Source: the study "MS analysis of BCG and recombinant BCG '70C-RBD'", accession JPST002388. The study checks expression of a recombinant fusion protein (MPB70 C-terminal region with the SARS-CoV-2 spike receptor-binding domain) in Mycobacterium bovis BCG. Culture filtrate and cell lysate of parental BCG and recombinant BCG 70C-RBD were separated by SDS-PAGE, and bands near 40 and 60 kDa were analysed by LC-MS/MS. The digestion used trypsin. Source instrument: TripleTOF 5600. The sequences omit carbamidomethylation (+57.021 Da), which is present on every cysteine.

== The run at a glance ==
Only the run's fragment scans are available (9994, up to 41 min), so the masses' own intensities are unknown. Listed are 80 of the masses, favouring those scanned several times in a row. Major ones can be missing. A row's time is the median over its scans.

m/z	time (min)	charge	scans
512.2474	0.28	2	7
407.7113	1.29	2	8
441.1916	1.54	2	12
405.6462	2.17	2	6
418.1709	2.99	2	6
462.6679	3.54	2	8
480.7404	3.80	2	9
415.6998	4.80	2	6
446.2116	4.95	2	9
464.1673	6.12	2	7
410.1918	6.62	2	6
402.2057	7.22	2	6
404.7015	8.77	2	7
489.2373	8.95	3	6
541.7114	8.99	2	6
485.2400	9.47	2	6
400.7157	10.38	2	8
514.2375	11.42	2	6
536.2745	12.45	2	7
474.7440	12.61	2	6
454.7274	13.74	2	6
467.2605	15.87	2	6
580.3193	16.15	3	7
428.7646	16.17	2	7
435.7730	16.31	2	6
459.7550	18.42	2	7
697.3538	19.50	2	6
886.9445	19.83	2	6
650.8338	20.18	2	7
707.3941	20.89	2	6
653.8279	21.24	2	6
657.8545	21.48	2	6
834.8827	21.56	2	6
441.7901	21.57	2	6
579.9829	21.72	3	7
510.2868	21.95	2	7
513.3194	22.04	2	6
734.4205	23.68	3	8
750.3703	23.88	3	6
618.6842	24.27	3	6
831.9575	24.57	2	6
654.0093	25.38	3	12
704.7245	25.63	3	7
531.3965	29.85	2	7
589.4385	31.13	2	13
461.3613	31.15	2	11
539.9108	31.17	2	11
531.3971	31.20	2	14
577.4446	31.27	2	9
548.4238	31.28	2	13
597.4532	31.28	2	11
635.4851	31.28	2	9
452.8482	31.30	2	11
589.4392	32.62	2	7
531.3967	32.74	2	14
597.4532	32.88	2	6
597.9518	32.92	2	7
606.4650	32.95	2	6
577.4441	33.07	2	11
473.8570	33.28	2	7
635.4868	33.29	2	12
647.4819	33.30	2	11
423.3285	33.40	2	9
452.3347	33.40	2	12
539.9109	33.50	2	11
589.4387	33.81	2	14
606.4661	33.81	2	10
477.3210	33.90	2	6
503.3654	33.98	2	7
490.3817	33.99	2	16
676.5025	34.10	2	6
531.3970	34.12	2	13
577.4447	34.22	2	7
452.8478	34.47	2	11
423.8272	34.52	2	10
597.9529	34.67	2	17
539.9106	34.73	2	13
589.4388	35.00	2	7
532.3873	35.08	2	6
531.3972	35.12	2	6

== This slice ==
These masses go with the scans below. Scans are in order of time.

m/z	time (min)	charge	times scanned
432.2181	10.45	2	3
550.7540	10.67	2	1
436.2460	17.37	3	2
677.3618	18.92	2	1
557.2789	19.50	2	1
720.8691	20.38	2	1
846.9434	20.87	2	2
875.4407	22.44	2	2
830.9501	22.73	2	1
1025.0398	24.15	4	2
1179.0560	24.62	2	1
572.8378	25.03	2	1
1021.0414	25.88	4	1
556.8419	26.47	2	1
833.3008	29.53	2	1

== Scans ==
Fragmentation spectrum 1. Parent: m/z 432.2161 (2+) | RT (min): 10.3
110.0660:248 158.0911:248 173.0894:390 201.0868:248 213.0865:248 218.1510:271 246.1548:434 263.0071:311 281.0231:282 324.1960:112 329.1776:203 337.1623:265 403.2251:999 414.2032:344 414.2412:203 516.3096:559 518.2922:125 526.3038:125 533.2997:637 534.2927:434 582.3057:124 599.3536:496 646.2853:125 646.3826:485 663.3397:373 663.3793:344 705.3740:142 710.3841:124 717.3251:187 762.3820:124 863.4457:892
Top candidate: AEM(+15.99)LGQAK
Confidence: firm
Lower-ranked matches: none found
Fragment assignments: y4 = 403.2251, y5 = 516.3096, y6-CH4SO = 599.3536, a2 = 173.0894, y6 = 663.3397, y2 = 218.1510, b2 = 201.0868, y3-NH3 = 329.1776, b7 = 717.3251, b6 = 646.2853

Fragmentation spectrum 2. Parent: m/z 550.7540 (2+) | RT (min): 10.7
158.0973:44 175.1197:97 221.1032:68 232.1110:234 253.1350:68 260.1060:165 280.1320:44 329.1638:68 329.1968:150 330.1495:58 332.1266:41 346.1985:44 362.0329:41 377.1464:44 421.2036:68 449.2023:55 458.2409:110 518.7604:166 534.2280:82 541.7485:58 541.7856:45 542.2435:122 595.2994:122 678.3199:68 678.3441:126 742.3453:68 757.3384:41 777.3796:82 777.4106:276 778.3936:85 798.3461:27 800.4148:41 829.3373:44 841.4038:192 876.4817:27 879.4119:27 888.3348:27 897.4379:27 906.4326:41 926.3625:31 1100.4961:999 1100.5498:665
Top candidate: CVVM(+15.99)HEGPR
Confidence: good
Lower-ranked matches: none found
Fragment assignments: precursor = 1100.4961, y7-CH4SO = 777.4106, a2 = 232.1110, y7 = 841.4038, precursor-CH4SO 2+ = 518.7604, b2 = 260.1060, y3 = 329.1968, y6-CH4SO = 678.3441, precursor-NH3 2+ = 542.2435, y5 = 595.2994, y4 = 458.2409, y1 = 175.1197, y6 = 742.3453, y4-NH3 2+ = 221.1032, y7 2+ = 421.2036, precursor-H2O 2+ = 541.7485, y1-NH3 = 158.0973, b7 = 829.3373, y8-CH4SO = 876.4817

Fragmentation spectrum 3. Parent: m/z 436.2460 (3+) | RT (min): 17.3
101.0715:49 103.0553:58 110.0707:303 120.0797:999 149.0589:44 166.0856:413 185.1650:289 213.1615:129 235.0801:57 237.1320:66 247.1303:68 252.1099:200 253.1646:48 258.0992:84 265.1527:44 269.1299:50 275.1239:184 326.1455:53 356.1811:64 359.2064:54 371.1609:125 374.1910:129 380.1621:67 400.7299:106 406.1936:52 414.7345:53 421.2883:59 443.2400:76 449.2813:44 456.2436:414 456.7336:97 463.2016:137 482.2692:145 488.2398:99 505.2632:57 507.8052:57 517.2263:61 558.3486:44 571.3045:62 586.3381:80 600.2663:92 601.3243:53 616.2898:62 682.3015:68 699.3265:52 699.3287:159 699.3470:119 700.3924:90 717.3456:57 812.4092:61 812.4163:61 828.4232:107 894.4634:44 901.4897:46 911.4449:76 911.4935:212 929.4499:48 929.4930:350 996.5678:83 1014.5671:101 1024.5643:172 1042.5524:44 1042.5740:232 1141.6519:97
Top candidate: VIVHHNQTIVF
Confidence: firm
Lower-ranked matches: none found
Fragment assignments: Imm-F = 120.0797, b8-H2O 2+ = 456.2436, y1 = 166.0856, b8 = 929.4930, Imm-H = 110.0707, a2 = 185.1650, b9 = 1042.5740, b8-H2O = 911.4935, int HN = 252.1099, int HH = 275.1239, b9-H2O = 1024.5643, b2 = 213.1615, int VHH = 374.1910, b7 = 828.4232, a9 = 1014.5671, int VHHN = 488.2398, b8-NH3 2+ = 456.7336, b10 = 1141.6519, b6 = 700.3924, b5 = 586.3381, int HH-CO = 247.1303, int HNQ = 380.1621, int VH = 237.1320, int HHNQ = 517.2263, a4 = 421.2883, b7 2+ = 414.7345, Imm-Q = 101.0715, a8 = 901.4897, a5 = 558.3486, y2 = 265.1527, b4 = 449.2813

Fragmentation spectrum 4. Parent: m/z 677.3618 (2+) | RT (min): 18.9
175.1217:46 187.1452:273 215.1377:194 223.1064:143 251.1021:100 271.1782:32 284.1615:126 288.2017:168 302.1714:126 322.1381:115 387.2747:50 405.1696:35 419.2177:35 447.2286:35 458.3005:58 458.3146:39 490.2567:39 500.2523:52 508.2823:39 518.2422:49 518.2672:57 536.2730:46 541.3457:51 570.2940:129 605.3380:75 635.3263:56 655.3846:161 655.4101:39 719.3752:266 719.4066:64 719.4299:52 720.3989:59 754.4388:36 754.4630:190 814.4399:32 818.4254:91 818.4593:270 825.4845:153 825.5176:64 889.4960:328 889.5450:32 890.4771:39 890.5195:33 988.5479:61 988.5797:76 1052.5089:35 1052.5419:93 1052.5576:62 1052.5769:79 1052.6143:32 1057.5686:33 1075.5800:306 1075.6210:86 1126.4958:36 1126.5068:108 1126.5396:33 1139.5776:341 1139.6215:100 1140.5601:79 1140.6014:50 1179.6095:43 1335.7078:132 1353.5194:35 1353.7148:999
Top candidate: TLSYAVNM(+15.99)AVLR
Confidence: firm
Lower-ranked matches: none found
Fragment assignments: precursor = 1353.7148, y10 = 1139.5776, y8 = 889.4960, y10-CH4SO = 1075.5800, a2 = 187.1452, y7 = 818.4593, y6 = 719.3752, b2 = 215.1377, y7-CH4SO = 754.4630, y2 = 288.2017, y6-CH4SO = 655.3846, y8-CH4SO = 825.4845, int SY-CO = 223.1064, y10 2+ = 570.2940, b3-H2O = 284.1615, b3 = 302.1714, int SYA = 322.1381, int SY = 251.1021, y5 = 605.3380, y9 = 1052.5576, y9-CH4SO = 988.5479, b5-H2O = 518.2672, b6 = 635.3263, y5-CH4SO = 541.3457, y3 = 387.2747, y1 = 175.1217, b5 = 536.2730, b11 = 1179.6095, y4 = 458.3146, a5 = 508.2823, b4-H2O = 447.2286, y2-NH3 = 271.1782

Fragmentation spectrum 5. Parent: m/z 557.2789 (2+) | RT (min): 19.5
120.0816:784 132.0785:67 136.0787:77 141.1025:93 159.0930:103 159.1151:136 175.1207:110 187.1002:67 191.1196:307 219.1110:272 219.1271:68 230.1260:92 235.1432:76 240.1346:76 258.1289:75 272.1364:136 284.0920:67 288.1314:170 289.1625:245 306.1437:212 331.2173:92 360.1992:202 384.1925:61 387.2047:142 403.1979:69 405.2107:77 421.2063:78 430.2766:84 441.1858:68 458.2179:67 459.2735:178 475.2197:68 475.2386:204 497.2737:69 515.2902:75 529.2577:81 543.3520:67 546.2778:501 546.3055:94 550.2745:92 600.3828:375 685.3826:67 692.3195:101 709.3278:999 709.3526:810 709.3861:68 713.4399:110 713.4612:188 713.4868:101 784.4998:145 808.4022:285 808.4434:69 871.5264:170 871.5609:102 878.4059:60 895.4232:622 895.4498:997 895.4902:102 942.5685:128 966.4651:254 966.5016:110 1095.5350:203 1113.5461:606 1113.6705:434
Top candidate: no confident match
A peptide near this m/z would explain some peaks: ATASALGLVGVR, 2+, precursor 557.83. Ions: y1 = 175.1207, y4 = 430.2766, b6 = 515.2902, y6 = 600.3828, b8 = 685.3826, y7 = 713.4612, y8 = 784.4998, y9 = 871.5264, y10 = 942.5685

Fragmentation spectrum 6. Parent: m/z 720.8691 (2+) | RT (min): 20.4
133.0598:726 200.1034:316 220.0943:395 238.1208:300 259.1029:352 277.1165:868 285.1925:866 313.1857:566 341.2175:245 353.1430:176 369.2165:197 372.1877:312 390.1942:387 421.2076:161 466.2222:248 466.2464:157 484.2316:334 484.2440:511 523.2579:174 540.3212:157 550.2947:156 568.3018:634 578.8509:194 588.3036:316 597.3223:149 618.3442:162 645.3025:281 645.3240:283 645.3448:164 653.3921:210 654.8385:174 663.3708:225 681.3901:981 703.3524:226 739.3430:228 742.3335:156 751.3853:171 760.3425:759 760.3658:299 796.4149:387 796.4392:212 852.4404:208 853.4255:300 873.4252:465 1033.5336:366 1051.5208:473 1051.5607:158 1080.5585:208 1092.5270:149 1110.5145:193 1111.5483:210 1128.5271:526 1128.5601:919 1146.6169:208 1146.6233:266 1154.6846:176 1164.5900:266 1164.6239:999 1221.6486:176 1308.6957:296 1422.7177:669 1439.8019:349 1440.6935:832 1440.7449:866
Top candidate: AAGLPSAIDGPTIGSN
Confidence: firm
Lower-ranked matches: none found
Fragment assignments: b13 = 1164.6239, b8 = 681.3901, y12 = 1128.5601, y3 = 277.1165, a4 = 285.1925, precursor = 1440.7449, y8 = 760.3425, y1 = 133.0598, b7 = 568.3018, b4 = 313.1857, int PSAID = 484.2440, y9 = 873.4252, y2 = 220.0943, y4 = 390.1942, b9 = 796.4149, b12-H2O = 1033.5336, y3-H2O = 259.1029, b3 = 200.1034, y6 = 588.3036, y4-H2O = 372.1877, b10 = 853.4255, b15 = 1308.6957, y7 = 645.3240, b8-H2O = 663.3708, a8 = 653.3921, y12-NH3 = 1111.5483, b13-H2O = 1146.6169, int LPSA = 369.2165, y12-H2O = 1110.5145, b14 = 1221.6486, b12 = 1051.5607, a7 = 540.3212, b7-H2O = 550.2947, y8-H2O = 742.3335

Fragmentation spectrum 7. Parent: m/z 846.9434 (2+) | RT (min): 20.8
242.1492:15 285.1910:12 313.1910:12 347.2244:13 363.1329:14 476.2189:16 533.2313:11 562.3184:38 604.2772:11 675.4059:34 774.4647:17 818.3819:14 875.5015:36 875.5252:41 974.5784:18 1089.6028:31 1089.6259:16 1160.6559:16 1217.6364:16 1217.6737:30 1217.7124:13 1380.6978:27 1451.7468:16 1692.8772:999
Top candidate: LGAAM(+31.99)GADVTVLSQSLK
Confidence: good
Lower-ranked matches: none found
Fragment assignments: precursor = 1692.8772, y8 = 875.5252, y5 = 562.3184, y6 = 675.4059, y12 = 1217.6737, y13 = 1380.6978, y9 = 974.5784, y7 = 774.4647, b5 = 476.2189, y10 = 1089.6259, y11 = 1160.6559, y14 = 1451.7468, b3 = 242.1492, b9 = 818.3819, int GAAM(+31.99) = 363.1329, y3 = 347.2244, a4 = 285.1910, b4 = 313.1910, b6 = 533.2313, b7 = 604.2772

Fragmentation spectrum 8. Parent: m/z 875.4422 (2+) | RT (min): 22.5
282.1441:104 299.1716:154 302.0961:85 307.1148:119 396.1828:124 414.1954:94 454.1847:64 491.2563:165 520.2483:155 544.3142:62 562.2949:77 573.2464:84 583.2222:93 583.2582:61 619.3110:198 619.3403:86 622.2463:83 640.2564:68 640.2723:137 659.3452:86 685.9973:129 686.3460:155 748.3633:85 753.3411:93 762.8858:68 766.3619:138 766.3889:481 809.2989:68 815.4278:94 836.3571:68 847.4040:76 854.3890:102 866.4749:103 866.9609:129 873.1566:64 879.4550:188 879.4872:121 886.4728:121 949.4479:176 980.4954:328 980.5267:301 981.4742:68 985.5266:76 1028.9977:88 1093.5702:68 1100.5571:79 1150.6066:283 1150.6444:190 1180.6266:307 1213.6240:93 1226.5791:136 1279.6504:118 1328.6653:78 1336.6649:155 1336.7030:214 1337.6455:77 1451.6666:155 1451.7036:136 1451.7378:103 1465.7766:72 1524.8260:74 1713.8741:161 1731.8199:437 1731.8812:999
Top candidate: QGIN(+0.98)GEGLTIFGAGSATR
Confidence: good
Lower-ranked matches: none found
Fragment assignments: y8 = 766.3889, y10 = 980.5267, y12 = 1150.6066, y14 = 1336.7030, y7 = 619.3110, y9 = 879.4550, y5 = 491.2563, b3 = 299.1716, y15 = 1451.7036, b4-H2O = 396.1828, y13 = 1279.6504, b3-NH3 = 282.1441, b9-NH3 = 854.3890, b4 = 414.1954, b6-NH3 = 583.2222, b8-NH3 = 753.3411, int N(+0.98)GE = 302.0961, y8-H2O = 748.3633, y6 = 562.2949, b7-NH3 = 640.2564, y11 = 1093.5702, b5-NH3 = 454.1847

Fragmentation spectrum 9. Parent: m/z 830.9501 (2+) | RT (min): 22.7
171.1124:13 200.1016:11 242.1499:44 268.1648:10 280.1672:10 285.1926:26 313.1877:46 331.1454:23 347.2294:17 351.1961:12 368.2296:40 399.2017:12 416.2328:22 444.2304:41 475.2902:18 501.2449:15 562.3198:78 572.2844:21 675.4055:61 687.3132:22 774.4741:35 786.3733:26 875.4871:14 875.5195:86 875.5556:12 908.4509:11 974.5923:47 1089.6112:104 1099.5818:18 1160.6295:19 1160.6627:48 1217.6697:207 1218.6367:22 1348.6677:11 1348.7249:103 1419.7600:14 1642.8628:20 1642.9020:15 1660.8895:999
Relative to scan 7, this peptide measures about 31.99 Da lighter. Recurring here: that scan's y5, y6, y7, y8, y9, y10, y11 and y12. Moved by the same mass: that scan's b5 to 444.2304, b6 to 501.2449, b7 to 572.2844, y13 to 1348.7249, y14 to 1419.7600.
Top candidate: LGAAMGADVTVLSQSLK
Confidence: firm
Lower-ranked matches: none found
Fragment assignments: precursor = 1660.8895, y12 = 1217.6697, y10 = 1089.6112, y13 = 1348.7249, y8 = 875.5195, y5 = 562.3198, y6 = 675.4055, y11 = 1160.6627, y9 = 974.5923, b4 = 313.1877, b3 = 242.1499, b5 = 444.2304, y7 = 774.4741, b9 = 786.3733, a4 = 285.1926, int GAAM = 331.1454, a5 = 416.2328, b8 = 687.3132, b7 = 572.2844, y4 = 475.2902, b12 = 1099.5818, y3 = 347.2294, b6 = 501.2449, y14 = 1419.7600, b2 = 171.1124, int GAA = 200.1016

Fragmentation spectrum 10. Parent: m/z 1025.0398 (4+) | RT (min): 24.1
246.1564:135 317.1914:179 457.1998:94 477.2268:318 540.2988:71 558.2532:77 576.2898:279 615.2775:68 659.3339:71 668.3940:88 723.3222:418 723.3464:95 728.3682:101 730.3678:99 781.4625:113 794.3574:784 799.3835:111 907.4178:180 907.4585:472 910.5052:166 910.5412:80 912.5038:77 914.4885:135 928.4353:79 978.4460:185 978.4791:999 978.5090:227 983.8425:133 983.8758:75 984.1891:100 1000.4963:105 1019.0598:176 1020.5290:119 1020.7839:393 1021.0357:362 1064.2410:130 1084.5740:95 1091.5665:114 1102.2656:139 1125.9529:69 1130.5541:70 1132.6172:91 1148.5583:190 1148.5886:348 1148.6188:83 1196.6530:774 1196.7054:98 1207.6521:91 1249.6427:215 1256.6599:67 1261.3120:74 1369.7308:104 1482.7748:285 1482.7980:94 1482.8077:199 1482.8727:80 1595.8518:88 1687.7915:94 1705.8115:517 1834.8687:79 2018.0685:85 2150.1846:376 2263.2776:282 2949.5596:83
Top candidate: IGVAM(+15.99)LQAAEQAGLIKPDTIILEPTSGNTGIALAM(+15.99)VCAAR
Confidence: good
Lower-ranked matches: none found
Fragment assignments: y9 = 978.4791, y7 = 794.3574, b23 2+ = 1196.6530, y17 = 1705.8115, y8 = 907.4585, y6 = 723.3222, precursor-NH3 4+ = 1020.7839, b21 = 2150.1846, precursor-NH3 4+ iso1 = 1021.0357, y11 = 1148.5886, y4 = 477.2268, b22 = 2263.2776, y5 = 576.2898, y12 = 1249.6427, y3 = 317.1914, b20 2+ = 1019.0598, y2 = 246.1564, y9-CH4SO = 914.4885, precursor-H2O 4+ = 1020.5290, y10 = 1091.5665, b10 = 1000.4963, b14 = 1369.7308, y7-CH4SO = 730.3678, b15 = 1482.7980, y17-H2O = 1687.7915, int PTSGN = 457.1998, b32 2+ = 1595.8518, b29 = 2949.5596, y18 = 1834.8687, int PTSGNT = 558.2532, y6-CH4SO = 659.3339, int PDTII = 540.2988, b13 = 1256.6599

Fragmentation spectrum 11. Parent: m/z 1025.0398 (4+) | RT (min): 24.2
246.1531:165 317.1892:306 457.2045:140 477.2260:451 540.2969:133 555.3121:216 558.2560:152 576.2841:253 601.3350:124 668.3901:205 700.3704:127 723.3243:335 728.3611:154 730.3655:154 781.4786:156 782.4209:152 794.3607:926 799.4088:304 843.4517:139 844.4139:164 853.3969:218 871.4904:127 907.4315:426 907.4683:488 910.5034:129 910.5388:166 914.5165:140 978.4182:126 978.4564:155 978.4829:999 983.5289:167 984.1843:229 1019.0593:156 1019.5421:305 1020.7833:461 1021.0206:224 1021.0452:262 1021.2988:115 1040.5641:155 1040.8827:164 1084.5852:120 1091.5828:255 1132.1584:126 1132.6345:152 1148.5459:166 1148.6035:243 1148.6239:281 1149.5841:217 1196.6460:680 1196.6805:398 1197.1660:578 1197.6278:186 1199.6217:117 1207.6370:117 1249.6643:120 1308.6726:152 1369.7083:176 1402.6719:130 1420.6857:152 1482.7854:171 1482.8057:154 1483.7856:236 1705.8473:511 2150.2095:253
The same precursor as scan 10 and at about the same time. Shared peaks include scan 10's y5, y6, y7, y9, y10, y11, y12 and y17.
Top candidate: IGVAM(+15.99)LQAAEQAGLIKPDTIILEPTSGNTGIALAM(+15.99)VCAAR
Confidence: firm
Lower-ranked matches: none found
Fragment assignments: y9 = 978.4829, y7 = 794.3607, b23 2+ = 1196.6460, b23 2+ iso1 = 1197.1660, y17 = 1705.8473, precursor-NH3 4+ = 1020.7833, y4 = 477.2260, y8 = 907.4315, y6 = 723.3243, y3 = 317.1892, precursor-NH3 4+ iso1 = 1021.0452, y10 = 1091.5828, y5 = 576.2841, b21 = 2150.2095, y11 = 1148.6035, b15 iso1 = 1483.7856, precursor-NH3 4+ iso1 = 1021.0206, y17 2+ = 853.3969, b14 = 1369.7083, y2 = 246.1531, y17-H2O 2+ = 844.4139, b20 2+ = 1019.0593, y7-CH4SO = 730.3655, b15 = 1482.8057, y14 = 1420.6857, int PTSGNT = 558.2560, b8-H2O = 782.4209, int PTSGN = 457.2045, y8-CH4SO = 843.4517, int PDTII = 540.2969, y14-H2O = 1402.6719, b9 = 871.4904, b22 2+ = 1132.1584, b6 = 601.3350, y12 = 1249.6643, y11-CH4SO = 1084.5852, b12 = 1199.6217, precursor-NH3 4+ iso2 = 1021.2988

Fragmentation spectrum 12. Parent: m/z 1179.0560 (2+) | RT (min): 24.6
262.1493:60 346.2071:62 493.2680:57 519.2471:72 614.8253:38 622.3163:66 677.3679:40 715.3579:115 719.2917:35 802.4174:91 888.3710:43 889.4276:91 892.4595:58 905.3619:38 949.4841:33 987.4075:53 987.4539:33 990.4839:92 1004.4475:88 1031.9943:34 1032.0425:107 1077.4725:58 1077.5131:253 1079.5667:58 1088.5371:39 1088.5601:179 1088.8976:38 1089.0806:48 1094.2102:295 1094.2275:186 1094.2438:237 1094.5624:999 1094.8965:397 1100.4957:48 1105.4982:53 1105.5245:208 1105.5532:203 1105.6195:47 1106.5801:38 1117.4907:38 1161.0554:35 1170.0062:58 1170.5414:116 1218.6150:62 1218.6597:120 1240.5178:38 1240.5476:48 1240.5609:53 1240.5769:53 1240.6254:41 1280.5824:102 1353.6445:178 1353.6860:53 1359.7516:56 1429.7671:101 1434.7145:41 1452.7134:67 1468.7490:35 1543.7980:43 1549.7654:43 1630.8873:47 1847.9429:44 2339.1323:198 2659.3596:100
Top candidate: QVNFDDWVLYSTSSPVAADSR
Confidence: firm
Lower-ranked matches: none found
Fragment assignments: y11 = 1077.5131, y13 = 1353.6445, precursor-NH3 2+ = 1170.5414, y7 = 715.3579, b10 = 1280.5824, y10 = 990.4839, y9 = 889.4276, y8 = 802.4174, b8 = 1004.4475, y5 = 519.2471, y14 = 1452.7134, y2 = 262.1493, precursor-H2O 2+ = 1170.0062, y12 = 1240.5769, b8-NH3 = 987.4075, b9-NH3 = 1100.4957, b7-NH3 = 888.3710, y14-H2O = 1434.7145, b7 = 905.3619, b9 = 1117.4907, b6 = 719.2917

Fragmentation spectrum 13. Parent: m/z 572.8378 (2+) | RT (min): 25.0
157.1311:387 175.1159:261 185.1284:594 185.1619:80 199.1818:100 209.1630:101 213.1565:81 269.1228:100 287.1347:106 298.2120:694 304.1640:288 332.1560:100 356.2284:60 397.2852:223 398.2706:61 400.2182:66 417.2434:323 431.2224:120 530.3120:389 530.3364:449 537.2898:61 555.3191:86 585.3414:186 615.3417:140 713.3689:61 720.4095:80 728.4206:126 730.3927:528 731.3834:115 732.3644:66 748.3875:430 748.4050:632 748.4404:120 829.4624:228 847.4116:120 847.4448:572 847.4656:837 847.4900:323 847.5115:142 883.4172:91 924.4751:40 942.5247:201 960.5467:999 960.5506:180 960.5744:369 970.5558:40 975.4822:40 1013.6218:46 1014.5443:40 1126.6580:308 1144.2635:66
Top candidate: ALLVW(+31.99)LLER
Confidence: good
Lower-ranked matches: none found
Fragment assignments: y6 = 847.4656, b3 = 298.2120, y5 = 748.4050, b2 = 185.1284, y5-H2O = 730.3927, y4 = 530.3364, a2 = 157.1311, y3 = 417.2434, y2 = 304.1640, y1 = 175.1159, y6-H2O = 829.4624, b4 = 397.2852, y7-H2O = 942.5247, y7 = 960.5506, b5 = 615.3417, b6 = 728.4206, int LVW(+31.99) = 431.2224, y5-NH3 = 731.3834, y2-NH3 = 287.1347, int W(+31.99)L = 332.1560, int LV = 213.1565, int LV-CO = 185.1619, y3-NH3 = 400.2182, b8 = 970.5558

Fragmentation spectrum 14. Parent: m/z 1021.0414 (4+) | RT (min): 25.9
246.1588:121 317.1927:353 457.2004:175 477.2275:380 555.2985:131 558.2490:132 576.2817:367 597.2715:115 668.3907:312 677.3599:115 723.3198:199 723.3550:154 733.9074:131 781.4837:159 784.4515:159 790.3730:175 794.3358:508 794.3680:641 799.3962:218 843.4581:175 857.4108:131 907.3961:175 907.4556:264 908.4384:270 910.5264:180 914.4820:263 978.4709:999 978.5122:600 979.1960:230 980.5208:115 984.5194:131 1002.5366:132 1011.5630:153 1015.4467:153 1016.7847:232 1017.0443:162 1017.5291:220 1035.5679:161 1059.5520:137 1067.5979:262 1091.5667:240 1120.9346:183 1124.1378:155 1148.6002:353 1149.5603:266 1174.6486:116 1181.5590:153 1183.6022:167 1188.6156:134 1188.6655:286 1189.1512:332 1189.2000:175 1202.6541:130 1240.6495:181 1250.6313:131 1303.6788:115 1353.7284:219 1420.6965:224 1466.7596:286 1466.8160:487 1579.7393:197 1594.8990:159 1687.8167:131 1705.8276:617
Against scan 10, the neutral mass is about 15.99 Da lighter. Recurring here: that scan's y5, y6, y7, y8, y9, y10, y11 and y17. Shifted by that mass, divided by the ion's charge: scan 10's b10 to 984.5194, b13 to 1240.6495, b14 to 1353.7284, b15 to 1466.8160, b23 2+ to 1188.6655.
Top candidate: IGVAMLQAAEQAGLIKPDTIILEPTSGNTGIALAM(+15.99)VCAAR
Confidence: firm
Lower-ranked matches: none found
Fragment assignments: y9 = 978.4709, y7 = 794.3680, y17 = 1705.8276, y38 4+ = 978.5122, b15 = 1466.8160, y4 = 477.2275, y5 = 576.2817, y3 = 317.1927, y11 = 1148.6002, b23 2+ iso1 = 1189.1512, b23 2+ = 1188.6655, y8 = 907.4556, y9-CH4SO = 914.4820, b21 2+ = 1067.5979, y10 = 1091.5667, precursor-NH3 4+ = 1016.7847, y14 = 1420.6965, b14 = 1353.7284, y6 = 723.3198, b13 = 1240.6495, int PTSGN = 457.2004, y8-CH4SO = 843.4581, b12 = 1183.6022, precursor-NH3 4+ iso1 = 1017.0443, b8 = 784.4515, b16 = 1594.8990, b22 2+ = 1124.1378, int PTSGNT = 558.2490, b20-NH3 2+ = 1002.5366, b10 = 984.5194, y17-H2O = 1687.8167, y2 = 246.1588

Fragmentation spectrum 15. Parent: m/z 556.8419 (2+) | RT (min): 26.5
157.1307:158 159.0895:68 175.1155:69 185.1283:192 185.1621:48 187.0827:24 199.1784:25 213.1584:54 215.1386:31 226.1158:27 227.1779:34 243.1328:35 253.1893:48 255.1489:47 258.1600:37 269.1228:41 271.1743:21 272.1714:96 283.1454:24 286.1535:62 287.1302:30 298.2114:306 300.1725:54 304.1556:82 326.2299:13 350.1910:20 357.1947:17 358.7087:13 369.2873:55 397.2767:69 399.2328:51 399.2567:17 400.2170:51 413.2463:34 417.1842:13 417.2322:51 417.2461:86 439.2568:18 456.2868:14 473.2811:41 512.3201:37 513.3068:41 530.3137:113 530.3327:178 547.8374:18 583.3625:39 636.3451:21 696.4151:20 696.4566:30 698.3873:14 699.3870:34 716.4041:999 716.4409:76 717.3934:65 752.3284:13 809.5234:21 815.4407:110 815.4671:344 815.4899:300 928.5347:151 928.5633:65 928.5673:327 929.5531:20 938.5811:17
Compared with scan 13, the neutral mass is about 31.99 Da lighter. Recurring here: scan 13's b2, b3, b4, y1, y2, y3 and y4. Moved by the same mass: scan 13's b5 to 583.3625, b8 to 938.5811, y5 to 716.4041, y6 to 815.4671, y7 to 928.5633.
Top candidate: ALLVWLLER
Confidence: firm
Lower-ranked matches: none found
Fragment assignments: y5 = 716.4041, y6 = 815.4671, b3 = 298.2114, b2 = 185.1283, y4 = 530.3327, a2 = 157.1307, int WL-CO = 272.1714, y3 = 417.2461, y2 = 304.1556, y1 = 175.1155, b4 = 397.2767, Imm-W = 159.0895, y7 = 928.5633, y2-H2O = 286.1535, a4 = 369.2873, int LV = 213.1584, int WL = 300.1725, y3-H2O = 399.2328, y3-NH3 = 400.2170, int LV-CO = 185.1621, y4-NH3 = 513.3068, b5 = 583.3625, y4-H2O = 512.3201, int LE = 243.1328, int LL = 227.1779, y5-NH3 = 699.3870, int LE-CO = 215.1386, y2-NH3 = 287.1302, b6 = 696.4566, int LL-CO = 199.1784, b7 = 809.5234, y5-NH3 2+ = 350.1910, y7 iso1 = 929.5531, precursor-H2O 2+ = 547.8374, b8 = 938.5811, y5-H2O = 698.3873, y7-NH3 2+ = 456.2868, y5 2+ = 358.7087

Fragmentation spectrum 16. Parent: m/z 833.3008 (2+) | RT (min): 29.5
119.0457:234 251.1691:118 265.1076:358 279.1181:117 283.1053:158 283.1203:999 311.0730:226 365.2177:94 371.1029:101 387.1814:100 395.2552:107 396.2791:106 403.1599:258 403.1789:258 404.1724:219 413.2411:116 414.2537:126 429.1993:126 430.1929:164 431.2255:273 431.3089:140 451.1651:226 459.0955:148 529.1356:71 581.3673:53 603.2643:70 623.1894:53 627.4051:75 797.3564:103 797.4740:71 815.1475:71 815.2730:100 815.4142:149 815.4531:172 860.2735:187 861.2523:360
Top candidate: no peptide assigned

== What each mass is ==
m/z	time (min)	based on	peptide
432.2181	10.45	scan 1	AEM(+15.99)LGQAK
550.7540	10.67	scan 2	CVVM(+15.99)HEGPR
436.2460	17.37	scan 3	VIVHHNQTIVF
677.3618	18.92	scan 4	TLSYAVNM(+15.99)AVLR
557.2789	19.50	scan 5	unlabelled
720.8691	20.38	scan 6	AAGLPSAIDGPTIGSN
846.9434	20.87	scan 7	LGAAM(+31.99)GADVTVLSQSLK
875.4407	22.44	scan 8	QGIN(+0.98)GEGLTIFGAGSATR
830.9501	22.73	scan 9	LGAAMGADVTVLSQSLK
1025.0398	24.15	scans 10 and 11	IGVAM(+15.99)LQAAEQAGLIKPDTIILEPTSGNTGIALAM(+15.99)VCAAR
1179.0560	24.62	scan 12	QVNFDDWVLYSTSSPVAADSR
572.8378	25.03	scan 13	ALLVW(+31.99)LLER
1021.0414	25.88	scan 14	IGVAMLQAAEQAGLIKPDTIILEPTSGNTGIALAM(+15.99)VCAAR
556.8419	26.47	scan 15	ALLVWLLER
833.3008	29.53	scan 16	unlabelled